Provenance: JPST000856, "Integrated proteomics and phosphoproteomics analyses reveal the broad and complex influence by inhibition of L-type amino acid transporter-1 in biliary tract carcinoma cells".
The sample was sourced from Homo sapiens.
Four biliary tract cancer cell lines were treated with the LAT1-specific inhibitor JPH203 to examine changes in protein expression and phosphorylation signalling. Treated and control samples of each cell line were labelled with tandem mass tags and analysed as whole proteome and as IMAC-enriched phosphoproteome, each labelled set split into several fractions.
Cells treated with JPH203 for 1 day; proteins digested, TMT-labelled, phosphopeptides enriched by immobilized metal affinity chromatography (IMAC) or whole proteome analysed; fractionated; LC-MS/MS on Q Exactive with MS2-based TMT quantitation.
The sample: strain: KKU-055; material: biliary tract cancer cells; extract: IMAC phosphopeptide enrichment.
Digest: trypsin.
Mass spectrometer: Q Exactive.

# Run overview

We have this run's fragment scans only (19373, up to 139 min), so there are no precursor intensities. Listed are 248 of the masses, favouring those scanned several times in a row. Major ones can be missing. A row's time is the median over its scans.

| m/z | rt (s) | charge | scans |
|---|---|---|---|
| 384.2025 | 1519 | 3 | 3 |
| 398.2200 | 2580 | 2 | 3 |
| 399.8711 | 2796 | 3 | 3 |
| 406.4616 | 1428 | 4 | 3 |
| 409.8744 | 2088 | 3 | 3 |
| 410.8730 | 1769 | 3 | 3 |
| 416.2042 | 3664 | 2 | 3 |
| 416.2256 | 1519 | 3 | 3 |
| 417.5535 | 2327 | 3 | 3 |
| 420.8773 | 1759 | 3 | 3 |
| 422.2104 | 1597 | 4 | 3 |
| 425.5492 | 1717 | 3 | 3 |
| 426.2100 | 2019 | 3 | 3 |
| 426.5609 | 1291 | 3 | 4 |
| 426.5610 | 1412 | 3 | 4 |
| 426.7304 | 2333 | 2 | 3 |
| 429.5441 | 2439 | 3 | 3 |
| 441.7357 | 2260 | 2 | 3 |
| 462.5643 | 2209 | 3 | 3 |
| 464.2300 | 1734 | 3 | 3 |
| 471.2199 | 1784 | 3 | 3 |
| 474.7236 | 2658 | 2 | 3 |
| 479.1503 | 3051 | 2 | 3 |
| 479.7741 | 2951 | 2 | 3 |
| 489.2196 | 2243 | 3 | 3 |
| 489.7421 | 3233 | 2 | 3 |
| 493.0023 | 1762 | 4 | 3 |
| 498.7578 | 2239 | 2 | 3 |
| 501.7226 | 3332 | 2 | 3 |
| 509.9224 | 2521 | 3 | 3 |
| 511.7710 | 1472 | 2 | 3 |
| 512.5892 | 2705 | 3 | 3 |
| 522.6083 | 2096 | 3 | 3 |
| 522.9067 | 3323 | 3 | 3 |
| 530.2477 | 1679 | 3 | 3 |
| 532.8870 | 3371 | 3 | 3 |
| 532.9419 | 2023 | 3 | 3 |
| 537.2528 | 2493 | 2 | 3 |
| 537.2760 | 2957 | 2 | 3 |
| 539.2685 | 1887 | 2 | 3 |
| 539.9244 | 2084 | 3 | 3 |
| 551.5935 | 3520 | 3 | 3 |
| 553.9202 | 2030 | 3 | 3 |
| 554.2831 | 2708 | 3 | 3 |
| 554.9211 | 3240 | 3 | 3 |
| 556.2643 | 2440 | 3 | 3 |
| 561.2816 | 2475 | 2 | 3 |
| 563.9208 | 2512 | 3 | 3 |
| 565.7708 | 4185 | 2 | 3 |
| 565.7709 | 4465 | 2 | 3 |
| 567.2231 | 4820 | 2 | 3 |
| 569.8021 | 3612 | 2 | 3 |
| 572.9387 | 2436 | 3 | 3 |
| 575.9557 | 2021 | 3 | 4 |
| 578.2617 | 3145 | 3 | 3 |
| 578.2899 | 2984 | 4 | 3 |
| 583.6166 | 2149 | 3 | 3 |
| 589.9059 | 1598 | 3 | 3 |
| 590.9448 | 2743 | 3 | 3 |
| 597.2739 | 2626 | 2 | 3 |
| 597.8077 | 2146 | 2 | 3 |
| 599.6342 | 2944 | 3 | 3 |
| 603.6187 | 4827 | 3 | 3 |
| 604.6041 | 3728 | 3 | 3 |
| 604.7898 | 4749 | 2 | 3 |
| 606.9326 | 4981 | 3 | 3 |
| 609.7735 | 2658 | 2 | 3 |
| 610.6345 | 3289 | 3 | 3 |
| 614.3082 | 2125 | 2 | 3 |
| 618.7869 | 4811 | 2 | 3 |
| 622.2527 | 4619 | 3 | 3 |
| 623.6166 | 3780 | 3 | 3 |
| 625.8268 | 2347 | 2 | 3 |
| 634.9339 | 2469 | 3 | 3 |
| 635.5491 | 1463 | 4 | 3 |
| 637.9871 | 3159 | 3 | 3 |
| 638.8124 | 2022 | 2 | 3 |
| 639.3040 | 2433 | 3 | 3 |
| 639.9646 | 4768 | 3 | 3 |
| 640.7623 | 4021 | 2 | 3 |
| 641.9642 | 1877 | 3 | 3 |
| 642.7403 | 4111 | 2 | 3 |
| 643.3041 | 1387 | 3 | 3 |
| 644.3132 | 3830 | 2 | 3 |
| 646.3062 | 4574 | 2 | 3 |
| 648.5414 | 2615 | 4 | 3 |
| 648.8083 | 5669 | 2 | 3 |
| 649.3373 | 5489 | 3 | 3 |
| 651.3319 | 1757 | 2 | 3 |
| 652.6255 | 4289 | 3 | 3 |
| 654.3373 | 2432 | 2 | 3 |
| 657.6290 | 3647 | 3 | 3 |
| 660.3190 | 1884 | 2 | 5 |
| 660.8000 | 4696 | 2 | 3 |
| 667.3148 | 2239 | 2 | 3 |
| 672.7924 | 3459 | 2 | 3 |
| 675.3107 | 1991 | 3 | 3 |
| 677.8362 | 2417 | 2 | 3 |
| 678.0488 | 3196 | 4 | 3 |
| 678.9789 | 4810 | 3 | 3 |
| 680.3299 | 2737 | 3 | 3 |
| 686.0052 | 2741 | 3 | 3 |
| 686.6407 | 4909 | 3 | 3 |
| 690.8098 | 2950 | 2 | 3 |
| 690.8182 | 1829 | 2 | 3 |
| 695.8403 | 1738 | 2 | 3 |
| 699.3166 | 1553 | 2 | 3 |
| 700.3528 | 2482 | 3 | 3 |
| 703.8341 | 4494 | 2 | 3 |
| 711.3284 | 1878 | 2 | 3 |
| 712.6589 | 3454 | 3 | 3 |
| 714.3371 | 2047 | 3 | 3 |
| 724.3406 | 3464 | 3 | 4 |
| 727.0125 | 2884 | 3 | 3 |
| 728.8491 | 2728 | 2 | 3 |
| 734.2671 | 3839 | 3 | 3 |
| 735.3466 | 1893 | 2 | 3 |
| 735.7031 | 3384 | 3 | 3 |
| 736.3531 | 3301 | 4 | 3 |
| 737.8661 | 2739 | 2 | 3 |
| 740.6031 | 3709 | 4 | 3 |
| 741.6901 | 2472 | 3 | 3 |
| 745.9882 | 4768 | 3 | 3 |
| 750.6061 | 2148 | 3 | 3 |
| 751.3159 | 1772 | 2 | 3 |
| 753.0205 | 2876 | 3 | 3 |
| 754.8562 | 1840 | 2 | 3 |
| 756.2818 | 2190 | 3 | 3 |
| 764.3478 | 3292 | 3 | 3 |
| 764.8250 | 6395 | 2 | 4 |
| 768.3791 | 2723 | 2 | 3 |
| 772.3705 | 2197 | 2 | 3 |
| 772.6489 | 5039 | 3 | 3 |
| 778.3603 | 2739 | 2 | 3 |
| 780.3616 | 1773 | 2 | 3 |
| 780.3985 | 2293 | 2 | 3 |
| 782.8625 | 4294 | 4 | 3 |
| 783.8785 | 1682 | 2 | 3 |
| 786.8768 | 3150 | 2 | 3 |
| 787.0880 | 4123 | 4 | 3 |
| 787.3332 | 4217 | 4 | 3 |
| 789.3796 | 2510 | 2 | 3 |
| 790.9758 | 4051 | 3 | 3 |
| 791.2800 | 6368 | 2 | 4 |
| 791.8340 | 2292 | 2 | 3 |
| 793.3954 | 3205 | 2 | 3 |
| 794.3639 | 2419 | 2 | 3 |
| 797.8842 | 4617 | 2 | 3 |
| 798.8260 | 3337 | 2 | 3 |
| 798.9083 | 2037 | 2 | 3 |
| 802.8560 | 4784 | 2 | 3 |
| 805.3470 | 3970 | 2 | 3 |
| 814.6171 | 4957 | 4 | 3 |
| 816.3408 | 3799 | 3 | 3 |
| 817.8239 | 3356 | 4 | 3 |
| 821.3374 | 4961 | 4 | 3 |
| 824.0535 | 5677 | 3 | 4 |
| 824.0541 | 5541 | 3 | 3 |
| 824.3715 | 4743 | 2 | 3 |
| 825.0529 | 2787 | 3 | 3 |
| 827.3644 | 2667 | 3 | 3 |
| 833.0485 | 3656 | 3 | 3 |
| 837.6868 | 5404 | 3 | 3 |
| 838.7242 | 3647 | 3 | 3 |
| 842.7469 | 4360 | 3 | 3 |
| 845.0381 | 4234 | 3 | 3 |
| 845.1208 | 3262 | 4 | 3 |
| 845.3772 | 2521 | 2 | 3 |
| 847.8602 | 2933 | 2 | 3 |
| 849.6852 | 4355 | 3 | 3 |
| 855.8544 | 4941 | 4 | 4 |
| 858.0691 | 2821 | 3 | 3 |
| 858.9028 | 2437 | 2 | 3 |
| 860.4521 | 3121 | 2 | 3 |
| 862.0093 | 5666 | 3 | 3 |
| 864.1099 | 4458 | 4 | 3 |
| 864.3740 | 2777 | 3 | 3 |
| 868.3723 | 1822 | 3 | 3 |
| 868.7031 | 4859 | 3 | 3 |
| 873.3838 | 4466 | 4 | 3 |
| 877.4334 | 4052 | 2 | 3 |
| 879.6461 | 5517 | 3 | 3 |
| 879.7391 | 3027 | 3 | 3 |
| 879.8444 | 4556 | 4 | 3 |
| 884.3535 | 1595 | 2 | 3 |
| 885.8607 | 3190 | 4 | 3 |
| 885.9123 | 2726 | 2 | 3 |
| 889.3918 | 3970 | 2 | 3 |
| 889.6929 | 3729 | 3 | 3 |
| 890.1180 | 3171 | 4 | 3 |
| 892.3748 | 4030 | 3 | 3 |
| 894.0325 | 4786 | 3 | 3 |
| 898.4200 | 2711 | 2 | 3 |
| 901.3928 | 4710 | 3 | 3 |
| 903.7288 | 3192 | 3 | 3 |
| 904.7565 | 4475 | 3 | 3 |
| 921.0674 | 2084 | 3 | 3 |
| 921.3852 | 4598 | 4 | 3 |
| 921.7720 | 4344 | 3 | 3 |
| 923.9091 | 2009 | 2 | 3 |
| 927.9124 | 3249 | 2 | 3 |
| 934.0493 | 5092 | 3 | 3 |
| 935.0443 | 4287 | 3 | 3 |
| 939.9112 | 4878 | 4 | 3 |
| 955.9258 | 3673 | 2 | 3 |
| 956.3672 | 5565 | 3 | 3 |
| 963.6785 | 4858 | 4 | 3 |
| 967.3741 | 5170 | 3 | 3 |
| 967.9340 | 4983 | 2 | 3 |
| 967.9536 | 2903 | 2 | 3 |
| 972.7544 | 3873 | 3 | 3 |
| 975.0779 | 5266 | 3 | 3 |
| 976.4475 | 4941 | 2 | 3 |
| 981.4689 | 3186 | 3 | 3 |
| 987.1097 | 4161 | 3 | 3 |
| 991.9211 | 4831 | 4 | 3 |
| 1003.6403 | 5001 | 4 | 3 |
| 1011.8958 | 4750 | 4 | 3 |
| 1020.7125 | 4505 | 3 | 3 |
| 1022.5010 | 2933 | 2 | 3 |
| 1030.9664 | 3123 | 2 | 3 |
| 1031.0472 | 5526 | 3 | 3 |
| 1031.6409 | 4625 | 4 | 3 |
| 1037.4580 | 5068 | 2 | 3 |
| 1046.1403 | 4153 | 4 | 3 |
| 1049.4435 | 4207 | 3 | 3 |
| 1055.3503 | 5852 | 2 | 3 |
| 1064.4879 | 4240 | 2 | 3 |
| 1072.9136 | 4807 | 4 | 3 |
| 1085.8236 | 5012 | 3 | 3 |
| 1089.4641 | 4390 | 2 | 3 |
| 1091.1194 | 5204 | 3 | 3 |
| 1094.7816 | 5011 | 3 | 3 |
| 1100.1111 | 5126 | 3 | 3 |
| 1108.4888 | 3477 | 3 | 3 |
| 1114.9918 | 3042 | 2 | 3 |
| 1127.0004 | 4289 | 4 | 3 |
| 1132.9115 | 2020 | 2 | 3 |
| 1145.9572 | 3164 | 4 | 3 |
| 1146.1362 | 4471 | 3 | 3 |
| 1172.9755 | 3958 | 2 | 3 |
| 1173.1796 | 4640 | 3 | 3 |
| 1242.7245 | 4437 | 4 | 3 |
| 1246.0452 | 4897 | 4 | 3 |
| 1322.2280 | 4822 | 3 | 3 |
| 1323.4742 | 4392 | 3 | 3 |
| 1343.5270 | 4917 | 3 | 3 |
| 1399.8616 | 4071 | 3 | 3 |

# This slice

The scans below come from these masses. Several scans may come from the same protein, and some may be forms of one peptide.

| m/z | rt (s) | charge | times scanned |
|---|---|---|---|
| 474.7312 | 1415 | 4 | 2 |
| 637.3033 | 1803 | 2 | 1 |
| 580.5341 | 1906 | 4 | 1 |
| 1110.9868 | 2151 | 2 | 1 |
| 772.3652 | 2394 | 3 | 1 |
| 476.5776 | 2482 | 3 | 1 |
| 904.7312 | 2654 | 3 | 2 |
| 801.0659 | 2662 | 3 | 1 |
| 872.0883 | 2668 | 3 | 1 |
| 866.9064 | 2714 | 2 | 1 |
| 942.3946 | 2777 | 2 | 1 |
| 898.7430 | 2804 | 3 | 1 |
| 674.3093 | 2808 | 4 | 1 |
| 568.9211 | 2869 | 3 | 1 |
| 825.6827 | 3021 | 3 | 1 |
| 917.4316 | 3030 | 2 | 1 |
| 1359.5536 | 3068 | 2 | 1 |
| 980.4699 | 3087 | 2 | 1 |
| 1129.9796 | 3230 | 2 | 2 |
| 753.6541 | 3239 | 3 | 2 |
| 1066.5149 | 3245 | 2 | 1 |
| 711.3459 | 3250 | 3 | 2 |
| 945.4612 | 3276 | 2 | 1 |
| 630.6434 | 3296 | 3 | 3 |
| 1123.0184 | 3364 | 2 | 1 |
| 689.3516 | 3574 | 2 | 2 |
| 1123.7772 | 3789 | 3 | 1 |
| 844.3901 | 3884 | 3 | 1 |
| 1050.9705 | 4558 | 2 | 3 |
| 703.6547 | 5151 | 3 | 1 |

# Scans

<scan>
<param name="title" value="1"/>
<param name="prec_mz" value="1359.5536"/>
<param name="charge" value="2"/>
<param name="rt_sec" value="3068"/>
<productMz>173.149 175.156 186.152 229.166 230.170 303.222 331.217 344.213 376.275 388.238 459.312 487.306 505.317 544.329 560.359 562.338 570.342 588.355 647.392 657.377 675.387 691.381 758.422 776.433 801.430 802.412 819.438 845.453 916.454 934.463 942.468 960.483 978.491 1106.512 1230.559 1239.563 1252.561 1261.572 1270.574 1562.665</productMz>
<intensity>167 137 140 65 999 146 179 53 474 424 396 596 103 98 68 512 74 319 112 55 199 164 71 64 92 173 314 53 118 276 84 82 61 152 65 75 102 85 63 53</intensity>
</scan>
Assignments:
ion	m/z
y1	376.275
y2	505.317
y3	562.338
y4	691.381
y5	819.438
y6	934.463
y8	1106.512
b1	331.217
b2	388.238
b3	487.306
b4	588.355
b5	675.387
b6	776.433
y3-H2O	544.329
y5-H2O	801.430
y5-NH3	802.412
y6-H2O	916.454
y12-H3PO4	1562.665
b4-H2O	570.342
b5-H2O	657.377
b6-H2O	758.422
b7-H3PO4	845.453
b8-H3PO4	960.483
a1	303.222
a3	459.312
a4	560.359
a5	647.392
tag ion	230.170
Suggested sequence: (+229.16)-TGVTSTS(+79.97)DS(+79.97)EEEGDDQEGEK(+229.16), probability 0.95
Protein: PC4 and SFRS1-interacting protein (PSIP1, O75475)

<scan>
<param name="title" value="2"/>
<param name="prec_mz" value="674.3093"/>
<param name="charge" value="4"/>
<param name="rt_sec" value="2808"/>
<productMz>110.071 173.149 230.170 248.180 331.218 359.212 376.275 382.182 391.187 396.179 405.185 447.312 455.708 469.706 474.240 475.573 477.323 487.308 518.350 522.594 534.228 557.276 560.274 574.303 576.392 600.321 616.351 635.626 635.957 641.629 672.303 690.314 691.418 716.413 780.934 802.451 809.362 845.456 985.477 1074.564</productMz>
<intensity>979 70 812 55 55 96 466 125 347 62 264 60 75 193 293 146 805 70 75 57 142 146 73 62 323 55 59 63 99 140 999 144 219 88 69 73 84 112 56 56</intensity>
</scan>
Assignments:
ion	m/z
y1	376.275
y2	477.323
y3	576.392
y4	691.418
b1	359.212
b2	474.240
y5-H2O	802.451
y8-H3PO4	1074.564
y9-H3PO4^2+	716.413
y10-H3PO4^2+	780.934
y11-H3PO4^2+	845.456
b3-H3PO4	557.276
b4-H3PO4	672.303
b5-H3PO4	809.362
b5-H3PO4^2+	405.185
b6-H3PO4^2+	469.706
b7-H3PO4^2+	534.228
a1	331.218
int(EK(+229.16))	487.308
int(EEK(+229.16))	616.351
H immonium	110.071
tag ion	230.170
Suggested sequence: (+229.16)-EDT(+79.97)DHEEK(+229.16)AS(+79.97)NEDVTK(+229.16), probability 0.99
Protein: PC4 and SFRS1-interacting protein (PSIP1, O75475)

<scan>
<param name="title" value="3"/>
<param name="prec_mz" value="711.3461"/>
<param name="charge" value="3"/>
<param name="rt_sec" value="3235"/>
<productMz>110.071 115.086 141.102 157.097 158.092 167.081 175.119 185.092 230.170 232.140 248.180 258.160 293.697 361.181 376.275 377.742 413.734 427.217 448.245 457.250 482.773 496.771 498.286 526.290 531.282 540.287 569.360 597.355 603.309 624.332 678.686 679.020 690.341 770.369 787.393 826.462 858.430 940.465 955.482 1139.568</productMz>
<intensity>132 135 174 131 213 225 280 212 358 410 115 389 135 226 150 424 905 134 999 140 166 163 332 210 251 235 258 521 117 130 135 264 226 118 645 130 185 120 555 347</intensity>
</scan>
Assignments:
ion	m/z
y1	175.119
y2	232.140
y3	361.181
y5	603.309
y6	690.341
y7	787.393
y8	858.430
y9	955.482
y11	1139.568
b2^2+	258.160
b5	826.462
b5^2+	413.734
y1-NH3	158.092
y7-NH3	770.369
b2-NH3	498.286
b3-NH3	597.355
b6-H3PO4^2+	448.245
b7-H3PO4^2+	496.771
b8-H3PO4^2+	540.287
b10-H3PO4^2+	624.332
prec-H3PO4^3+	678.686
int(PS-CO)	157.097
int(PS-H2O)	167.081
int(PS)	185.092
int(PSLE)	427.217
tag ion	230.170
prec-H3PO4^3+ 13C	679.020
Suggested sequence: (+229.16)-ERVPDS(+79.97)PSPAPSLEEGR, probability 0.98
Protein: Dachshund homolog 1 (DACH1, Q9UI36)

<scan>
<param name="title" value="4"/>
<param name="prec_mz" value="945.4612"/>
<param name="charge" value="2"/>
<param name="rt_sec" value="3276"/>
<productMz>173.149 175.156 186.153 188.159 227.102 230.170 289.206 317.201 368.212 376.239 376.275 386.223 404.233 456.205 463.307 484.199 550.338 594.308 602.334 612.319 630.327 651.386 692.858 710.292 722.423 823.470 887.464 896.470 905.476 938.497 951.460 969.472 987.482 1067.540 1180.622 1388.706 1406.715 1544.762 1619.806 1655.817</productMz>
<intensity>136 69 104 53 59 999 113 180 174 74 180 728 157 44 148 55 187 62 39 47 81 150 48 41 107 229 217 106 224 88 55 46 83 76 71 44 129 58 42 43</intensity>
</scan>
Assignments:
ion	m/z
y1	376.275
y2	463.307
y3	550.338
y4	651.386
y5	722.423
y6	823.470
y7	938.497
y8	1067.540
y9	1180.622
y11	1406.715
b1	317.201
b2	484.199
b4	710.292
y11-H2O	1388.706
b2-H3PO4	386.223
b4-H3PO4	612.319
b7-H3PO4	969.472
a1	289.206
a2	456.205
prec-H3PO4^2+	896.470
int(PE)	227.102
tag ion	230.170
Suggested sequence: (+229.16)-SS(+79.97)PELEDTATSSK(+229.16), probability 0.99
Protein: Proliferation marker protein Ki-67 (MKI67, P46013)

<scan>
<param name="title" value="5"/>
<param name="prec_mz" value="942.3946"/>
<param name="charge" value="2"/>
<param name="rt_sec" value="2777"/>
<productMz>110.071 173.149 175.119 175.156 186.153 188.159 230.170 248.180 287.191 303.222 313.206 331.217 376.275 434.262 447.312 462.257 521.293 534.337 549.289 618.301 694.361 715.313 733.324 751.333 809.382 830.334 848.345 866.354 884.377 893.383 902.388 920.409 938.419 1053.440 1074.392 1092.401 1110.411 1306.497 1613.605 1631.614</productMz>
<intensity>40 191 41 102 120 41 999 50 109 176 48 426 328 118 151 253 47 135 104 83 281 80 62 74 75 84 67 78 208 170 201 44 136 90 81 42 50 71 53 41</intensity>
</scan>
Assignments:
ion	m/z
y1	376.275
y2	447.312
b1	331.217
b2	462.257
b3	549.289
a1	303.222
a2	434.262
a3	521.293
tag ion	230.170
Suggested sequence: (+229.16)-TMSS(+79.97)DDEDC(+57.02)SAK(+229.16), probability 0.98
Protein: Integrator complex subunit 10 (INTS10, Q9NVR2)

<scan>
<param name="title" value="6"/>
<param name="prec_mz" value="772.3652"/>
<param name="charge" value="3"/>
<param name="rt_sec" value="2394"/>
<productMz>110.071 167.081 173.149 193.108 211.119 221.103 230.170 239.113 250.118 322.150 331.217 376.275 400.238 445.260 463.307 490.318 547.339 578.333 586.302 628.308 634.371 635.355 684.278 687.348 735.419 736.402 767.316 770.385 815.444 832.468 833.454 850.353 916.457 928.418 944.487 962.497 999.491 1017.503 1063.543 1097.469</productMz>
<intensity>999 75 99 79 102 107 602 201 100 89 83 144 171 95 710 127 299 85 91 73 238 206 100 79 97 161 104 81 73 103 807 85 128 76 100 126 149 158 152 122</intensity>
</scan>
Assignments:
ion	m/z
y1	376.275
y2	463.307
y3	578.333
y4	635.355
y5	736.402
y6	833.454
y7	962.497
y8	1063.543
b1	331.217
b4	684.278
y6-H2O	815.444
y7-H2O	944.487
b2-H3PO4	400.238
b4-H3PO4	586.302
b5-H3PO4	687.348
b5-H2O	767.316
b7-H3PO4	916.457
b8-H3PO4	1017.503
b8-H2O	1097.469
b10-H3PO4^2+	628.308
int(TH-CO)	211.119
int(TH-H2O)	221.103
int(TH)	239.113
H immonium	110.071
tag ion	230.170
Suggested sequence: (+229.16)-TS(+79.97)GETTQTHTEPTGDSK(+229.16), probability 0.95
Protein: Proliferation marker protein Ki-67 (MKI67, P46013)

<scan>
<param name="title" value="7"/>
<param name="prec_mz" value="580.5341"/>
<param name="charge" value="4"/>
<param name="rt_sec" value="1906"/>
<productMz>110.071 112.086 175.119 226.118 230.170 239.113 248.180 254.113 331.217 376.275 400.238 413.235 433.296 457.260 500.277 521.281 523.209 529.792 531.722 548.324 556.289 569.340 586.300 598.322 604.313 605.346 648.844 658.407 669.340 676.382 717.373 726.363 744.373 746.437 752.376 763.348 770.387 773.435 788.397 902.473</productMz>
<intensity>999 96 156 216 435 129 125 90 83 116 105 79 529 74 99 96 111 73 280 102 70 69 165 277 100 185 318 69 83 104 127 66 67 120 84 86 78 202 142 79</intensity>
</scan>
Assignments:
ion	m/z
y1	376.275
y2	433.296
y3	548.324
y4	605.346
y5	676.382
y6	773.435
y7	902.473
y8^2+	529.792
y9^2+	598.322
y10^2+	648.844
y11^2+	717.373
b1	331.217
y8-NH3^2+	521.281
b2-H3PO4	400.238
b3-H3PO4	457.260
b4-H3PO4	586.300
b6-H3PO4	788.397
int(PAG)	226.118
int(TH)	239.113
H immonium	110.071
R-NH3 immonium	112.086
tag ion	230.170
Suggested sequence: (+229.16)-TS(+79.97)GETTHTHREPAGDGK(+229.16), probability 0.80 or (+229.16)-TSGET(+79.97)THTHREPAGDGK(+229.16), probability 0.10
Protein: Proliferation marker protein Ki-67 (MKI67, P46013)

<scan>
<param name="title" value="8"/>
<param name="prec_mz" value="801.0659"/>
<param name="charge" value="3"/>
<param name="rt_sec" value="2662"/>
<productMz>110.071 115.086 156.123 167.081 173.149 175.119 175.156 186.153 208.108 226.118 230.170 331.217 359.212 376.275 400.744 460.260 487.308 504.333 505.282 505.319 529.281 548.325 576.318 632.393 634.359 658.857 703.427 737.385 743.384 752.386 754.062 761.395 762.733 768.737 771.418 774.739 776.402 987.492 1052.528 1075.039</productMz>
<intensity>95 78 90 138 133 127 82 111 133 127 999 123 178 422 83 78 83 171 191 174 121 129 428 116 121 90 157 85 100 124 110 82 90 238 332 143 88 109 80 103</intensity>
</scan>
Assignments:
ion	m/z
y1	376.275
y2	505.319
y3	634.359
y4	771.418
y6	987.492
b1	359.212
b2	460.260
y2-H2O	487.308
b3-H3PO4	529.281
b8-H3PO4^2+	658.857
a1	331.217
H immonium	110.071
tag ion	230.170
Suggested sequence: (+229.16)-ETS(+79.97)VSK(+229.16)EDTDHEEK(+229.16), probability 0.65 or (+229.16)-ETSVS(+79.97)K(+229.16)EDTDHEEK(+229.16), probability 0.35
Protein: PC4 and SFRS1-interacting protein (PSIP1, O75475)

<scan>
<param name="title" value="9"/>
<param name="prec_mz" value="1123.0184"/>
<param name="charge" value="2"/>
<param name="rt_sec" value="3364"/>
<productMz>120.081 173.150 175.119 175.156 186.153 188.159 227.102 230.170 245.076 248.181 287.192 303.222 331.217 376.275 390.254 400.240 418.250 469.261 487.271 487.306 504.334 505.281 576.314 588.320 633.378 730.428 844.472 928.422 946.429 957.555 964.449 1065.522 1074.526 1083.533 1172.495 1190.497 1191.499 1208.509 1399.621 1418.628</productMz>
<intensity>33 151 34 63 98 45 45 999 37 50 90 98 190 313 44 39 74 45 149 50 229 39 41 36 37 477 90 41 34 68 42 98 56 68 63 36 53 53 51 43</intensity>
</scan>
Assignments:
ion	m/z
y1	376.275
y2	504.334
y3	633.378
y4	730.428
y5	844.472
y6	957.555
b1	331.217
b2	418.250
b3	505.281
y2-NH3	487.306
b2-H2O	400.240
b3-H2O	487.271
b4-H3PO4	588.320
b7-H3PO4	946.429
b9-H3PO4	1190.497
a1	303.222
a2	390.254
int(PE)	227.102
int(ED)	245.076
tag ion	230.170
Suggested sequence: (+229.16)-TSST(+79.97)NEDEDLNPEQK(+229.16), probability 0.85 or (+229.16)-TSS(+79.97)TNEDEDLNPEQK(+229.16), probability 0.15
Protein: Transcription factor 12 (TCF12, Q99081)

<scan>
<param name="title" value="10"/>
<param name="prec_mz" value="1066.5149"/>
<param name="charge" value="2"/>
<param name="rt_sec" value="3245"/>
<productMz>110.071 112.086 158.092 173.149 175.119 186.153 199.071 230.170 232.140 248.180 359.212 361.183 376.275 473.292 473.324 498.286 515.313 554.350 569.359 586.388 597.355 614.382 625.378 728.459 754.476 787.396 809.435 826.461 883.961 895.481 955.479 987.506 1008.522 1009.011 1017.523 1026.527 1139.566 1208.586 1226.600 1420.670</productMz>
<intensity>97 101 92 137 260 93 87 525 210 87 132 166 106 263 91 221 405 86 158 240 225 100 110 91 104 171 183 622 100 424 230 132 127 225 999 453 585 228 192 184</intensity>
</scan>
Same neutral mass as scan 3, in a different charge state and at about the same time. Shared peaks include scan 3's b5, y1, y2, y3, y7, y9 and y11.
Assignments:
ion	m/z
y1	175.119
y2	232.140
y3	361.183
y7	787.396
y9	955.479
y11	1139.566
b1	359.212
b2	515.313
b3	614.382
b5	826.461
y1-NH3	158.092
y12-H3PO4	1208.586
y14-H3PO4	1420.670
b2-NH3	498.286
b3-NH3	597.355
b5-NH3	809.435
b6-H3PO4	895.481
a3	586.388
prec-H3PO4^2+	1017.523
R-NH3 immonium	112.086
tag ion	230.170
Suggested sequence: (+229.16)-ERVPDS(+79.97)PSPAPSLEEGR, probability 0.99
Protein: Dachshund homolog 1 (DACH1, Q9UI36)

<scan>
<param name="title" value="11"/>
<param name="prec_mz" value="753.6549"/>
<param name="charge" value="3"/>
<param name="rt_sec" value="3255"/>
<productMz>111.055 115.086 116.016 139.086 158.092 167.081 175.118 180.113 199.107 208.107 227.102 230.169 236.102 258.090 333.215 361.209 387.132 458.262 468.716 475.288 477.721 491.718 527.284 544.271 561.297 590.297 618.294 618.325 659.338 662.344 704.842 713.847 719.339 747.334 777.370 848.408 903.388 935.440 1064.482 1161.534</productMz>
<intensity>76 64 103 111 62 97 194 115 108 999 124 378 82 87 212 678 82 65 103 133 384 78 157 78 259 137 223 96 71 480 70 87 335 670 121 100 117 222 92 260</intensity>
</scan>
Assignments:
ion	m/z
y1	175.118
y5	561.297
y6	662.344
y7	777.370
y8	848.408
y9	935.440
y10	1064.482
y11	1161.534
b1	361.209
b2	458.262
b3	618.294
b4	747.334
y1-NH3	158.092
y5-NH3	544.271
b6-H3PO4	903.388
a1	333.215
a3	590.297
a4	719.339
int(TP)	199.107
int(PE)	227.102
int(PC(+57.02))	258.090
int(PC(+57.02)E)	387.132
tag ion	230.169
Suggested sequence: (+229.16)-MPC(+57.02)ESS(+79.97)PPESADTPTSTR, probability 0.85 or (+229.16)-MPC(+57.02)ES(+79.97)SPPESADTPTSTR, probability 0.15
Protein: Proliferation marker protein Ki-67 (MKI67, P46013)

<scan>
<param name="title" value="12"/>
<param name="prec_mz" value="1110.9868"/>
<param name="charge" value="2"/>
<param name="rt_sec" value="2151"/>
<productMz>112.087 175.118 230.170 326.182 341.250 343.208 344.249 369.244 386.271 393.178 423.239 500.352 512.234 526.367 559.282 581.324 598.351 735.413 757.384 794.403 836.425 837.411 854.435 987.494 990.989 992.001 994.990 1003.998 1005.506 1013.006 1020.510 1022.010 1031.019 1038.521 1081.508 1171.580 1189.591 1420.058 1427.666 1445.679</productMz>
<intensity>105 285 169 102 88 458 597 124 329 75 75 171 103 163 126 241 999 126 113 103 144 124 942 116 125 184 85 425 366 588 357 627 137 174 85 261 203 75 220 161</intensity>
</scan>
Assignments:
ion	m/z
y1	175.118
y3	343.208
y5	559.282
y7	757.384
y8	854.435
b1	386.271
b3	598.351
b4	735.413
y3-NH3	326.182
y8-H2O	836.425
y8-NH3	837.411
y10-H3PO4	1020.510
b3-NH3	581.324
b8-H3PO4	1005.506
int(PPTSE)	512.234
R-NH3 immonium	112.087
tag ion	230.170
Suggested sequence: (+229.16)-RPDHSGGS(+79.97)PS(+79.97)PPTSEPAR, probability 0.95
Protein: Smad nuclear-interacting protein 1 (SNIP1, Q8TAD8)

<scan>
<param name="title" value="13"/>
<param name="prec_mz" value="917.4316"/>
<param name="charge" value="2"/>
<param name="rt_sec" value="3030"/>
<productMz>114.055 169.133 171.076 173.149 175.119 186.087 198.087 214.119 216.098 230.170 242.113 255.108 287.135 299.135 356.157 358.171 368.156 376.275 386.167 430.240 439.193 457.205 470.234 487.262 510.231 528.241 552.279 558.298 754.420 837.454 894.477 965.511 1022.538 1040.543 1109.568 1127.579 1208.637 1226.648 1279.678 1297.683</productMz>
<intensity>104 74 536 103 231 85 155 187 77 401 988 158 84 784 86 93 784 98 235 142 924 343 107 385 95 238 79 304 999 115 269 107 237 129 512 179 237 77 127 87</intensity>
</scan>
Assignments:
ion	m/z
y1	175.119
y4	430.240
y5	487.262
y6	558.298
y8	754.420
b1	114.055
b2	171.076
b3	242.113
b4	299.135
b5	386.167
b6	457.205
b7	528.241
y5-NH3	470.234
y9-H3PO4	837.454
y10-H3PO4	894.477
y11-H3PO4	965.511
y12-H3PO4	1022.538
y13-H3PO4	1109.568
y14-H3PO4	1208.637
y15-H3PO4	1279.678
b5-H2O	368.156
b6-H2O	439.193
b7-H2O	510.231
a3	214.119
a5	358.171
int(GAG)	186.087
int(AGS-H2O)	198.087
int(AGS)	216.098
int(AGSA)	287.135
Suggested sequence: (+42.01)-AGAGSAAVSGAGT(+79.97)PVAGPTGR, probability 0.99
Protein: SNARE-associated protein Snapin (SNAPIN, O95295)

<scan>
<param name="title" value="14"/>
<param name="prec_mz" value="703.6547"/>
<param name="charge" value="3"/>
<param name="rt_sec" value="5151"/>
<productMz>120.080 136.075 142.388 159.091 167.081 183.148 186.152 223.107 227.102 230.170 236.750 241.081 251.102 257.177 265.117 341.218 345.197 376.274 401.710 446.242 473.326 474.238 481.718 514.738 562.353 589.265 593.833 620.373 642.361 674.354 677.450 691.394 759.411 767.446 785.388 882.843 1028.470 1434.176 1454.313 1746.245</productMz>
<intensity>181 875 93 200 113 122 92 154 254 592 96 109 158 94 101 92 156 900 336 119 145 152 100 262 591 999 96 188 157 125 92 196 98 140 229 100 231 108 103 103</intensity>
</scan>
Assignments:
ion	m/z
y1	376.274
y2	562.353
y3	691.394
b1	345.197
b2	474.238
b3	589.265
b5-H3PO4	785.388
b7-H3PO4	1028.470
a2	446.242
Y immonium	136.075
W immonium	159.091
tag ion	230.170
Suggested sequence: (+229.16)-DEDLT(+79.97)QDYEEWK(+229.16), probability 0.99
Protein: Origin recognition complex subunit 6 (ORC6, Q9Y5N6)

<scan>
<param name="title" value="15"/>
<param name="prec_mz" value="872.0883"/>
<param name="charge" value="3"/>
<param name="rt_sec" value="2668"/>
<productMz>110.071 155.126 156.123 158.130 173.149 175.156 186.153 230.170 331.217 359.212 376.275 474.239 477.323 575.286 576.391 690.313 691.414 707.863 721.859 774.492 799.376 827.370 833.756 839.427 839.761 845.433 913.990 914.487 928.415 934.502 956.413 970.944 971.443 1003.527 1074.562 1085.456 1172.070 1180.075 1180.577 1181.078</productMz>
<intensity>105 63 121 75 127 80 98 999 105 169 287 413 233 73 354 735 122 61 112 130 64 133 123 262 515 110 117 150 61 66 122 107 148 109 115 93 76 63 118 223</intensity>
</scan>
Relative to scan 2, the neutral mass is about 79.97 Da lighter. The peaks in common include scan 2's b1, b2, y1, y2, y3 and y4.
Assignments:
ion	m/z
y1	376.275
y2	477.323
y3	576.391
y4	691.414
y6	934.502
b1	359.212
b2	474.239
b3	575.286
b4	690.313
b5	827.370
b6	956.413
b7	1085.456
b8^2+	721.859
y7-H3PO4	1003.527
y8-H3PO4	1074.562
y12-H3PO4^2+	913.990
b13-H3PO4^2+	970.944
a1	331.217
a5	799.376
a6	928.415
prec-H3PO4^3+	839.427
H immonium	110.071
tag ion	230.170
prec-H3PO4^3+ 13C	839.761
y12-H3PO4^2+ 13C	914.487
b13-H3PO4^2+ 13C	971.443
Suggested sequence: (+229.16)-EDTDHEEK(+229.16)AS(+79.97)NEDVTK(+229.16), probability 0.99
Protein: PC4 and SFRS1-interacting protein (PSIP1, O75475)

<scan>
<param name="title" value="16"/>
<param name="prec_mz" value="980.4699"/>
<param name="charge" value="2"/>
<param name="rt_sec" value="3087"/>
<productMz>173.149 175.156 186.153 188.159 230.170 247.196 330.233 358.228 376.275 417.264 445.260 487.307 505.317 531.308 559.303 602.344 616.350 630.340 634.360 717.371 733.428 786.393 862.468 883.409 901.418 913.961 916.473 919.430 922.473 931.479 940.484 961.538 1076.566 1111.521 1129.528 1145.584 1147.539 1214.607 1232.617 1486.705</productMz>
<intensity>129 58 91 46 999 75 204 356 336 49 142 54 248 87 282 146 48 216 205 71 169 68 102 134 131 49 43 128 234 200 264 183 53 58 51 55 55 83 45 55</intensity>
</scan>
Assignments:
ion	m/z
y1	376.275
y2	505.317
y3	634.360
y4	733.428
y5	862.468
y6	961.538
y7	1076.566
b1	358.228
b2	445.260
b3	559.303
b4	630.340
b5	717.371
y2-H2O	487.307
y3-H2O	616.350
y8-H3PO4	1145.584
y9-H3PO4	1232.617
b6-H3PO4	786.393
b7-H3PO4	901.418
b9-H3PO4	1129.528
a1	330.233
a2	417.264
a3	531.308
a4	602.344
prec-H3PO4^2+	931.479
tag ion	230.170
Suggested sequence: (+229.16)-QSNASS(+79.97)DVEVEEK(+229.16), probability 0.98
Protein: PC4 and SFRS1-interacting protein (PSIP1, O75475)

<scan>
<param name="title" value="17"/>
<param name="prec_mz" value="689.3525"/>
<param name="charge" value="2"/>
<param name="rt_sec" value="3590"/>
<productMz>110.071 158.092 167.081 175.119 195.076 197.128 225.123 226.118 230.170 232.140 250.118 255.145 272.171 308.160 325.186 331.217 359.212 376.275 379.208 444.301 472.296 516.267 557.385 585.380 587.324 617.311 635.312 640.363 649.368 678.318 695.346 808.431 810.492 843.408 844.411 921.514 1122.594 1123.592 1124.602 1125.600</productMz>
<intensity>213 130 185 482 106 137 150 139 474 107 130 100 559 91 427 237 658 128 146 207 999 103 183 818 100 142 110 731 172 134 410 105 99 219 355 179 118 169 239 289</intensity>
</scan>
Assignments:
ion	m/z
y1	175.119
y2	272.171
b1	359.212
b2	472.296
b3	585.380
b5	810.492
y1-NH3	158.092
y2-NH3	255.145
y6-H3PO4	695.346
y7-H3PO4	808.431
a1	331.217
a2	444.301
a3	557.385
prec-H3PO4^2+	640.363
int(PQ)	226.118
tag ion	230.170
Suggested sequence: (+229.16)-ELIPQES(+79.97)PR, probability 0.99
Protein: Splicing factor ESS-2 homolog (ESS2, Q96DF8)

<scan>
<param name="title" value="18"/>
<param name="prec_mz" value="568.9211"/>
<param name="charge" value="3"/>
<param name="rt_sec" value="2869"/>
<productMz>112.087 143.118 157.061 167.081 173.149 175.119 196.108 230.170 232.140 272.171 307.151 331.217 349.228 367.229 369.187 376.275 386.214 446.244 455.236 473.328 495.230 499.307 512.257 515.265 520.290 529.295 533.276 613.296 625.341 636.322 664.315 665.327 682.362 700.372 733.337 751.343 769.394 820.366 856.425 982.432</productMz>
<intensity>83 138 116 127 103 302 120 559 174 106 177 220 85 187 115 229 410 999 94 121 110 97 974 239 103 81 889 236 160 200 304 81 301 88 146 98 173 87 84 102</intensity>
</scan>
Assignments:
ion	m/z
y1	175.119
y3	386.214
y7	700.372
b1	331.217
b2	446.244
b3	533.276
b4	664.315
y3-NH3	369.187
y4-H2O	455.236
y5-H2O	512.257
y6-H2O	625.341
y7-H2O	682.362
y8-H2O	769.394
y9-H2O	856.425
b3-H2O	515.265
b5-H3PO4	733.337
b6-H3PO4	820.366
a4	636.322
R-NH3 immonium	112.087
tag ion	230.170
Suggested sequence: (+229.16)-TN(+0.98)SMS(+79.97)SSGLGSPNR, probability 0.60
Protein: CCR4-NOT transcription complex subunit 2 (CNOT2, Q9NZN8), if the peptide is right

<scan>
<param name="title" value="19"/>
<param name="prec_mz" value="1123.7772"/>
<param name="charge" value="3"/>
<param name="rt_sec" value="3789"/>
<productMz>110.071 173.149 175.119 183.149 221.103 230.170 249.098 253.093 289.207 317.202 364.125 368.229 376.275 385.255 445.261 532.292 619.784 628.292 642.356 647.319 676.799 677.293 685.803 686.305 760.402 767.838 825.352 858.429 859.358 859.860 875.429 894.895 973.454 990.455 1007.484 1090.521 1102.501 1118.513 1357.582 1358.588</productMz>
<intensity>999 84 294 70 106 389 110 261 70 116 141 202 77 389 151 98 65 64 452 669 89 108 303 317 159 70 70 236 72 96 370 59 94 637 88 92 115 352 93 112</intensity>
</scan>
Assignments:
ion	m/z
y1	175.119
y3	385.255
y5	642.356
y7	858.429
y8	973.454
y9	1102.501
b1	317.202
b2	445.261
b3	532.292
b4	647.319
b5	760.402
b6	875.429
b7	990.455
b8	1118.513
b9^2+	628.292
b10^2+	685.803
y3-NH3	368.229
y12-H3PO4	1357.582
b10-H2O^2+	676.799
b10-NH3^2+	677.293
b13-H3PO4^2+	859.358
a1	289.207
a8	1090.521
int(HD)	253.093
H immonium	110.071
tag ion	230.170
b10^2+ 13C	686.305
b13-H3PO4^2+ 13C	859.860
y12-H3PO4 13C	1358.588
Suggested sequence: (+229.16)-SQSDLDDQHDYDS(+79.97)VAS(+79.97)DEDTDQEPLR, probability 0.80 or (+229.16)-SQSDLDDQHDY(+79.97)DSVAS(+79.97)DEDTDQEPLR, probability 0.15
Protein: ARF GTPase-activating protein GIT1 (GIT1, Q9Y2X7)

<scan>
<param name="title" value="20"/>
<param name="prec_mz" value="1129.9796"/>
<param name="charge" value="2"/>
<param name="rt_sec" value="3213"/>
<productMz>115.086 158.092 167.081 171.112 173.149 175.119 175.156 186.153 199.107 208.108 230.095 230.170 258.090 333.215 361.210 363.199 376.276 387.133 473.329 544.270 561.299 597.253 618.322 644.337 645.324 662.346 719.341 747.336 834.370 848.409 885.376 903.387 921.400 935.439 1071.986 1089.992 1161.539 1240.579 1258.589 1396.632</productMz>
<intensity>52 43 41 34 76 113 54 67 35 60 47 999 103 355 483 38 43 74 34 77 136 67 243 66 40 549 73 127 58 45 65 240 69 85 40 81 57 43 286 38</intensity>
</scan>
The same neutral mass as scan 11, in a different charge state. The peaks in common include scan 11's b1, b4, y1, y5, y6, y8, y9 and y11.
Assignments:
ion	m/z
y1	175.119
y3	363.199
y5	561.299
y6	662.346
y8	848.409
y9	935.439
y11	1161.539
y12	1258.589
b1	361.210
b4	747.336
b5	834.370
y1-NH3	158.092
y5-NH3	544.270
y6-H2O	644.337
y6-NH3	645.324
y12-H2O	1240.579
b6-H3PO4	903.387
a1	333.215
a4	719.341
int(TP-CO)	171.112
int(TP)	199.107
int(PC(+57.02)-CO)	230.095
int(PC(+57.02))	258.090
int(PC(+57.02)E)	387.133
int(PPESAD)	597.253
tag ion	230.170
Suggested sequence: (+229.16)-MPC(+57.02)ESS(+79.97)PPESADTPTSTR, probability 0.98
Protein: Proliferation marker protein Ki-67 (MKI67, P46013)

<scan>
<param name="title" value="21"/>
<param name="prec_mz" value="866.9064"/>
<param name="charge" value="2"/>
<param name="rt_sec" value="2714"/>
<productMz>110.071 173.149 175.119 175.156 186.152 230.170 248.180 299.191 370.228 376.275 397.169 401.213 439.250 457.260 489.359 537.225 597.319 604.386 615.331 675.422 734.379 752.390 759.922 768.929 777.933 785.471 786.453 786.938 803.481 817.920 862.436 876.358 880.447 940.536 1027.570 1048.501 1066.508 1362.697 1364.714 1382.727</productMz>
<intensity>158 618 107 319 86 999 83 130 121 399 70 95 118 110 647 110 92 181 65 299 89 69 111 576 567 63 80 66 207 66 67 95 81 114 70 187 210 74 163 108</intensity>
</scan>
Assignments:
ion	m/z
y1	376.275
y2	489.359
y3	604.386
y4	675.422
y5	803.481
y6	940.536
y7	1027.570
b1	397.169
y5-H2O	785.471
y5-NH3	786.453
b2-H3PO4	370.228
b3-H3PO4	537.225
prec-H3PO4^2+	817.920
H immonium	110.071
tag ion	230.170
Suggested sequence: (+229.16)-S(+79.97)AS(+79.97)ASHQADIK(+229.16), probability 0.80 or (+229.16)-S(+79.97)ASAS(+79.97)HQADIK(+229.16), probability 0.15
Protein: Delta(14)-sterol reductase LBR (LBR, Q14739)

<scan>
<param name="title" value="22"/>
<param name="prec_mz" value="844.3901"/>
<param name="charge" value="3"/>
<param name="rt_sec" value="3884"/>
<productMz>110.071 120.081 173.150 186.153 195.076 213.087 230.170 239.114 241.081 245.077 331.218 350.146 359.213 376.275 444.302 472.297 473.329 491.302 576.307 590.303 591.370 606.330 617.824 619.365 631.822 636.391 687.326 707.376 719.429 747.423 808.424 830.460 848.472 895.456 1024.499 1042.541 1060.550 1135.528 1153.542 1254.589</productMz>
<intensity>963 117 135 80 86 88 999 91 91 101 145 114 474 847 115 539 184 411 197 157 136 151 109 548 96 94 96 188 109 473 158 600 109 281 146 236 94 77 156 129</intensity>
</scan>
Assignments:
ion	m/z
y1	376.275
y2	491.302
y3	606.330
y4	707.376
y5	808.424
y6	895.456
y7	1024.499
y8	1153.542
y9	1254.589
b1	359.213
b2	472.297
b3	619.365
b4	747.423
y8-H2O	1135.528
y10-H2O^2+	687.326
b5-H3PO4	830.460
b7-H3PO4	1042.541
b8-H3PO4^2+	590.303
a1	331.218
a2	444.302
a3	591.370
a4	719.429
int(PD)	213.087
int(HT)	239.114
int(PDH)	350.146
H immonium	110.071
F immonium	120.081
tag ion	230.170
Suggested sequence: (+229.16)-ELFQT(+79.97)PDHTEESTTDDK(+229.16), probability 0.80 or (+229.16)-ELFQTPDHT(+79.97)EESTTDDK(+229.16), probability 0.20
Protein: Proliferation marker protein Ki-67 (MKI67, P46013)

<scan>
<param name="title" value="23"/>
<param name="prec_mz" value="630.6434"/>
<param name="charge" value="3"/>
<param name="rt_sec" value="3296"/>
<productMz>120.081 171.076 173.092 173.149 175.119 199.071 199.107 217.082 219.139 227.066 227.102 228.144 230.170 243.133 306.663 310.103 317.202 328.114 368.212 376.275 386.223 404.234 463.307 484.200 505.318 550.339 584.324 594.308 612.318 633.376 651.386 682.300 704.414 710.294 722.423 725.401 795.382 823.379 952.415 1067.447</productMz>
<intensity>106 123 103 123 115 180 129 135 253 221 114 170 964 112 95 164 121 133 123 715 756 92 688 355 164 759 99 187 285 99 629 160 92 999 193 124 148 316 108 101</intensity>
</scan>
Same neutral mass as scan 4, at another charge and at about the same time. Shared peaks include that scan's b1, b2, b4, y1, y2, y3, y4 and y5.
Assignments:
ion	m/z
y1	376.275
y2	463.307
y3	550.339
y4	651.386
y5	722.423
b1	317.202
b2	484.200
b4	710.294
b5	823.379
b6	952.415
b7	1067.447
y4-H2O	633.376
y5-H2O	704.414
b2-H3PO4	386.223
b4-H3PO4	612.318
b5-H3PO4	725.401
a4	682.300
a5	795.382
int(TA)	173.092
int(DT-H2O)	199.071
int(PE-CO)	199.107
int(DT)	217.082
int(PE)	227.102
int(EL)	243.133
tag ion	230.170
Suggested sequence: (+229.16)-SS(+79.97)PELEDTATSSK(+229.16), probability 0.98
Protein: Proliferation marker protein Ki-67 (MKI67, P46013)

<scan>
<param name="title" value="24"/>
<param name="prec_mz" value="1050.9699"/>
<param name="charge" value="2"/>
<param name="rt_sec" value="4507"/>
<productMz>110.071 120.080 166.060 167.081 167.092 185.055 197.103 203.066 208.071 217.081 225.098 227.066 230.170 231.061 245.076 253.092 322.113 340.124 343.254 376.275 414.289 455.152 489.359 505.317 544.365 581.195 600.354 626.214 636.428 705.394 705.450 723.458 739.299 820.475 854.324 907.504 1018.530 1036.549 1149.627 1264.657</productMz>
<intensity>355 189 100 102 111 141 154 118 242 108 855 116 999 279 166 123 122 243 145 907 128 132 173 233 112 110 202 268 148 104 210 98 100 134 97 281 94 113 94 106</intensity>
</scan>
Assignments: no ion series assigned
Suggested sequence: unknown

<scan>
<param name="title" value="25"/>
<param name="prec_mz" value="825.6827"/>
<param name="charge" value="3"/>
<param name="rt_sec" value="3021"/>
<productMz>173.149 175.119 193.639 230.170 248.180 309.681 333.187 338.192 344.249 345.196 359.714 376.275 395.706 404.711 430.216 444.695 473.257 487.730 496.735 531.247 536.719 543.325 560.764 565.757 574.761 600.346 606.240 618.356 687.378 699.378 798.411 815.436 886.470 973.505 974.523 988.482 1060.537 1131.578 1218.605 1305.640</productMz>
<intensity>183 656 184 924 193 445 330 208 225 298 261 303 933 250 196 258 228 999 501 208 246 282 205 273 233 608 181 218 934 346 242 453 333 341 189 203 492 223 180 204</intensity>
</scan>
Assignments:
ion	m/z
y1	175.119
y3	333.187
y5	543.325
y6	600.346
y7	687.378
y8	815.436
y9	886.470
y10	973.505
y11	1060.537
y12	1131.578
y13	1218.605
y14	1305.640
b1^2+	193.639
b5^2+	444.695
y8-NH3	798.411
b3-H3PO4	618.356
b3-H3PO4^2+	309.681
b4-H3PO4^2+	338.192
b5-H3PO4^2+	395.706
b7-H3PO4^2+	536.719
tag ion	230.170
Suggested sequence: (+229.16)-RYS(+79.97)GDS(+79.97)DSSASSAQSGPLGTR, probability 0.85 or (+229.16)-RYS(+79.97)GDSDS(+79.97)SASSAQSGPLGTR, probability 0.10
Protein: GAS2-like protein 1 (GAS2L1, Q99501)

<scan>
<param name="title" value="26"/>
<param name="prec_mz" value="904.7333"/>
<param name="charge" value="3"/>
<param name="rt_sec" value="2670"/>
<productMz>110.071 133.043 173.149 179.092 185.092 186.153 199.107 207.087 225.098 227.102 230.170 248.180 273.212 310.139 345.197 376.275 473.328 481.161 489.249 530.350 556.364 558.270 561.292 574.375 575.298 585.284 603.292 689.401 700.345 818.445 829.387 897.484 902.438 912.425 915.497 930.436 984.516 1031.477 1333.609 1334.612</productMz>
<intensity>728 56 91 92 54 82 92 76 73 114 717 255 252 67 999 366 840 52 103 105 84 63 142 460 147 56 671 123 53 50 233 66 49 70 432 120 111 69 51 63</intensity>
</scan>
Assignments:
ion	m/z
y1	376.275
y2	473.328
y3	574.375
y4	689.401
y5	818.445
y6	915.497
b1	345.197
y3-H2O	556.364
y6-H2O	897.484
y7-H2O	984.516
y8-H2O^2+	561.292
b4-H3PO4	585.284
b7-H3PO4	912.425
int(SP)	185.092
int(TP)	199.107
int(HS-H2O)	207.087
int(HS)	225.098
int(PE)	227.102
H immonium	110.071
C(cam) immonium	133.043
tag ion	230.170
Suggested sequence: (+229.16)-N(+0.98)GS(+79.97)NPETTTSGGC(+57.02)HSPEDTPK(+229.16), probability 0.85
Protein: Golgin subfamily A member 2 (GOLGA2, Q08379)

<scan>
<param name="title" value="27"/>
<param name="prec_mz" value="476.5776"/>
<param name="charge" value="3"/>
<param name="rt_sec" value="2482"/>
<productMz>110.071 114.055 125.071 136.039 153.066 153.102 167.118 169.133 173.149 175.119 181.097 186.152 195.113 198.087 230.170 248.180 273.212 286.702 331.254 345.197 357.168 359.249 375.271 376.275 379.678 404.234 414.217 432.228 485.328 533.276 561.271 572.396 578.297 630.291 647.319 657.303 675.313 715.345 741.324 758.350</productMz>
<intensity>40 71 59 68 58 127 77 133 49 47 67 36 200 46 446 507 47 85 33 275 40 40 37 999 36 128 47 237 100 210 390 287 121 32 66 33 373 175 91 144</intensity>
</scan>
Assignments:
ion	m/z
y1	376.275
y3	572.396
y3^2+	286.702
b1	345.197
b2	432.228
b3	561.271
b4	675.313
y1-NH3	359.249
b2-H2O	414.217
b4-H2O	657.303
b5-H3PO4	758.350
a2	404.234
a3	533.276
a4	647.319
tag ion	230.170
Suggested sequence: (+229.16)-DSENT(+79.97)PVK(+229.16), probability 0.99
Protein: SWI/SNF complex subunit SMARCC1 (SMARCC1, Q92922)

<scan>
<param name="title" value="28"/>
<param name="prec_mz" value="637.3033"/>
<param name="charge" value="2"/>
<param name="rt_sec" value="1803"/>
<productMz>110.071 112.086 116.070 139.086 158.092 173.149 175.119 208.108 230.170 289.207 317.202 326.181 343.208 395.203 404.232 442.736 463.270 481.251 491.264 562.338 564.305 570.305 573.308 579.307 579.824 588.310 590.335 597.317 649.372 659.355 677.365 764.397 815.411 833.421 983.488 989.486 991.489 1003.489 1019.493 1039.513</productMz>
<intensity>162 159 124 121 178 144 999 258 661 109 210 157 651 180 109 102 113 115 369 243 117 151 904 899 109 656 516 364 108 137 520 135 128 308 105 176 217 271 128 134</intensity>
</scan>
Assignments:
ion	m/z
y1	175.119
y3	343.208
b1	317.202
b2	404.232
b3	491.264
b4	590.335
b5	677.365
b6	764.397
y1-NH3	158.092
y3-NH3	326.181
b5-H2O	659.355
b7-H3PO4	833.421
a1	289.207
a3	463.270
a4	562.338
a5	649.372
prec-H3PO4^2+	588.310
R-NH3 immonium	112.086
tag ion	230.170
Suggested sequence: (+229.16)-SSSVSSS(+79.97)PAR, probability 0.98
Protein: Dachshund homolog 1 (DACH1, Q9UI36)

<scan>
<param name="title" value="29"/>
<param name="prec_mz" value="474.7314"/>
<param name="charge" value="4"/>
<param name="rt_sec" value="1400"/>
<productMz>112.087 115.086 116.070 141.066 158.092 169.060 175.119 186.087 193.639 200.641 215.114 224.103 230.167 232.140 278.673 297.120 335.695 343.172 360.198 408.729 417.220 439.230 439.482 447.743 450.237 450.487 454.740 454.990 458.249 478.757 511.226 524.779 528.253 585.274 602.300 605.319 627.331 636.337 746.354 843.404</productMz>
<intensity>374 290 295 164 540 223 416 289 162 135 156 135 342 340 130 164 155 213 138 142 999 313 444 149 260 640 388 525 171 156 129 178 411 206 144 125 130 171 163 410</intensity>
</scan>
Assignments:
ion	m/z
y1	175.119
y2	232.140
y3	360.198
y4	417.220
y6	602.300
y8	746.354
y9	843.404
b1^2+	193.639
y1-NH3	158.092
y2-NH3	215.114
y3-NH3	343.172
y5-NH3	528.253
y6-NH3	585.274
b3-H3PO4^2+	278.673
b4-H3PO4^2+	335.695
b10-H3PO4^2+	627.331
prec-H3PO4^4+	450.237
int(GQ)	186.087
R-NH3 immonium	112.087
Suggested sequence: (+229.16)-RTS(+79.97)NERPGSGQGQGR, probability 0.65 or (+229.16)-RT(+79.97)SNERPGSGQGQGR, probability 0.30
Protein: Smad nuclear-interacting protein 1 (SNIP1, Q8TAD8)

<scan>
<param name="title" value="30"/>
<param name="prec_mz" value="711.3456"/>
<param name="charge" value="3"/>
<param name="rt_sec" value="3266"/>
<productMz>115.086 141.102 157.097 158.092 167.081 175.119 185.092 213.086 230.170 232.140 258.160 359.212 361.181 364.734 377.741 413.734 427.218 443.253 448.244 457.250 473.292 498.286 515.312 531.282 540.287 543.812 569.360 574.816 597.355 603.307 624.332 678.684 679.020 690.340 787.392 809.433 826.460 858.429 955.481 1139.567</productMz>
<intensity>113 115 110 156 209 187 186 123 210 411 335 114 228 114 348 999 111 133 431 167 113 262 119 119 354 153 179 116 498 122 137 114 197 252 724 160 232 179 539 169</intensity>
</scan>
The same neutral mass as scan 10, at another charge and at about the same time. The peaks in common include that scan's b2, b5, y1, y2, y3, y7, y9 and y11.
Assignments:
ion	m/z
y1	175.119
y2	232.140
y3	361.181
y5	603.307
y6	690.340
y7	787.392
y8	858.429
y9	955.481
y11	1139.567
b1	359.212
b2	515.312
b2^2+	258.160
b5	826.460
b5^2+	413.734
y1-NH3	158.092
b2-NH3	498.286
b3-NH3	597.355
b5-NH3	809.433
b6-H3PO4^2+	448.244
b8-H3PO4^2+	540.287
b10-H3PO4^2+	624.332
prec-H3PO4^3+	678.684
int(PS-CO)	157.097
int(PS-H2O)	167.081
int(PS)	185.092
int(PD)	213.086
int(PSLE)	427.218
tag ion	230.170
prec-H3PO4^3+ 13C	679.020
Suggested sequence: (+229.16)-ERVPDS(+79.97)PSPAPSLEEGR, probability 0.90 or (+229.16)-ERVPDSPS(+79.97)PAPSLEEGR, probability 0.05
Protein: Dachshund homolog 1 (DACH1, Q9UI36)

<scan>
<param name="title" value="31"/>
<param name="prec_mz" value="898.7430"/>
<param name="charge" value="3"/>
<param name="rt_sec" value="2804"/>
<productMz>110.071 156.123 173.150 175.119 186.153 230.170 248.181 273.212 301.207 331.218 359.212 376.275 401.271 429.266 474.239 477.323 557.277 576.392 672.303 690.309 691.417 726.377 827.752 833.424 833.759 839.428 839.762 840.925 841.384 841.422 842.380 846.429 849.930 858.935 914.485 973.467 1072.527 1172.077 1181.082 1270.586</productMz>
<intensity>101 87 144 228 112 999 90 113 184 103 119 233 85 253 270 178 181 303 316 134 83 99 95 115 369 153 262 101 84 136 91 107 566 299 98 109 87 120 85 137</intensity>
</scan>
Same neutral mass as scan 2, in a different charge state and at about the same time. The peaks in common include that scan's b1, b2, y1, y2, y3 and y4.
Assignments:
ion	m/z
y1	376.275
y2	477.323
y3	576.392
y4	691.417
b1	359.212
b2	474.239
b3-H3PO4	557.277
b4-H3PO4	672.303
a1	331.218
H immonium	110.071
tag ion	230.170
Suggested sequence: (+229.16)-EDT(+79.97)DHEEK(+229.16)AS(+79.97)NEDVTK(+229.16), probability 0.99
Protein: PC4 and SFRS1-interacting protein (PSIP1, O75475)

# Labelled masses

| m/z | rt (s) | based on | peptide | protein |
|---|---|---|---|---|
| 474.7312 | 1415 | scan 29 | (+229.16)-RTS(+79.97)NERPGSGQGQGR (site uncertain) | SNIP1 |
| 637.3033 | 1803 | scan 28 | (+229.16)-SSSVSSS(+79.97)PAR | DACH1 |
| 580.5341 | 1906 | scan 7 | (+229.16)-TS(+79.97)GETTHTHREPAGDGK(+229.16) (site uncertain) | MKI67 |
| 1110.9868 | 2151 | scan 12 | (+229.16)-RPDHSGGS(+79.97)PS(+79.97)PPTSEPAR | SNIP1 |
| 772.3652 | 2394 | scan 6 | (+229.16)-TS(+79.97)GETTQTHTEPTGDSK(+229.16) | MKI67 |
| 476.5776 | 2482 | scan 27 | (+229.16)-DSENT(+79.97)PVK(+229.16) | SMARCC1 |
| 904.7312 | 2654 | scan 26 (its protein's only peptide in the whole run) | (+229.16)-N(+0.98)GS(+79.97)NPETTTSGGC(+57.02)HSPEDTPK(+229.16) | GOLGA2 (rests on one peptide) |
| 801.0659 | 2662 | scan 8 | (+229.16)-ETS(+79.97)VSK(+229.16)EDTDHEEK(+229.16) (site uncertain) | PSIP1 |
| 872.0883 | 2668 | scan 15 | (+229.16)-EDTDHEEK(+229.16)AS(+79.97)NEDVTK(+229.16) | PSIP1 |
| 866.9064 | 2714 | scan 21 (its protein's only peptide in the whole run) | (+229.16)-S(+79.97)AS(+79.97)ASHQADIK(+229.16) (site uncertain) | LBR (rests on one peptide) |
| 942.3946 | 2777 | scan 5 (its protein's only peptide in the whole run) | (+229.16)-TMSS(+79.97)DDEDC(+57.02)SAK(+229.16) | INTS10 (rests on one peptide) |
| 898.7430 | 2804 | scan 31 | (+229.16)-EDT(+79.97)DHEEK(+229.16)AS(+79.97)NEDVTK(+229.16) | PSIP1 |
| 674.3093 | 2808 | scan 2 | (+229.16)-EDT(+79.97)DHEEK(+229.16)AS(+79.97)NEDVTK(+229.16) | PSIP1 |
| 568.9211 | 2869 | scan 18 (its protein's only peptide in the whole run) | (+229.16)-TN(+0.98)SMS(+79.97)SSGLGSPNR (uncertain) | CNOT2, if the peptide is right (rests on one peptide) |
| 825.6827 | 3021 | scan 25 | (+229.16)-RYS(+79.97)GDS(+79.97)DSSASSAQSGPLGTR (site uncertain) | GAS2L1 |
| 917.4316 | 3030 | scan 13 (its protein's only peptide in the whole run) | (+42.01)-AGAGSAAVSGAGT(+79.97)PVAGPTGR | SNAPIN (rests on one peptide) |
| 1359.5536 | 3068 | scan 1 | (+229.16)-TGVTSTS(+79.97)DS(+79.97)EEEGDDQEGEK(+229.16) | PSIP1 |
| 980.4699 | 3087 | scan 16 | (+229.16)-QSNASS(+79.97)DVEVEEK(+229.16) | PSIP1 |
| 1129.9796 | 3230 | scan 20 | (+229.16)-MPC(+57.02)ESS(+79.97)PPESADTPTSTR | MKI67 |
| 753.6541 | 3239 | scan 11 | (+229.16)-MPC(+57.02)ESS(+79.97)PPESADTPTSTR (site uncertain) | MKI67 |
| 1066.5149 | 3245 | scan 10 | (+229.16)-ERVPDS(+79.97)PSPAPSLEEGR | DACH1 |
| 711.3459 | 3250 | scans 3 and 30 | (+229.16)-ERVPDS(+79.97)PSPAPSLEEGR | DACH1 |
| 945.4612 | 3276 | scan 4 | (+229.16)-SS(+79.97)PELEDTATSSK(+229.16) | MKI67 |
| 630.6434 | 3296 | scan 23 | (+229.16)-SS(+79.97)PELEDTATSSK(+229.16) | MKI67 |
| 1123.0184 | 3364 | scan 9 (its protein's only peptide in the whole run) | (+229.16)-TSST(+79.97)NEDEDLNPEQK(+229.16) (site uncertain) | TCF12 (rests on one peptide) |
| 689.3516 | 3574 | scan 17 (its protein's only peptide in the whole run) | (+229.16)-ELIPQES(+79.97)PR | ESS2 (rests on one peptide) |
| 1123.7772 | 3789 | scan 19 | (+229.16)-SQSDLDDQHDYDS(+79.97)VAS(+79.97)DEDTDQEPLR (site uncertain) | GIT1 |
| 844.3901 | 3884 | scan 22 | (+229.16)-ELFQT(+79.97)PDHTEESTTDDK(+229.16) (site uncertain) | MKI67 |
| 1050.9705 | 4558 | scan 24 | unlabelled | - |
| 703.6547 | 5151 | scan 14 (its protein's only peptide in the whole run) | (+229.16)-DEDLT(+79.97)QDYEEWK(+229.16) | ORC6 (rests on one peptide) |

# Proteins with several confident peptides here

- Scans 1, 2, 8, 15, 16 and 31: 4 peptides of PC4 and SFRS1-interacting protein (PSIP1, O75475). These scans cover residues 101-135 and 267-286 of its 530 residues.
- Scans 3, 10, 28 and 30: 2 peptides of Dachshund homolog 1 (DACH1, Q9UI36). These scans cover residues 486-502 and 513-522 of its 758 residues.
- Scans 4, 6, 7, 11, 20, 22 and 23: 5 peptides of Proliferation marker protein Ki-67 (MKI67, P46013). These scans cover residues 1047-1063, 1371-1388, 2081-2097, 2504-2520 and 2827-2839 of its 3256 residues.
- Scans 12 and 29: 2 peptides of Smad nuclear-interacting protein 1 (SNIP1, Q8TAD8). These scans cover residues 45-62 and 151-165 of its 396 residues.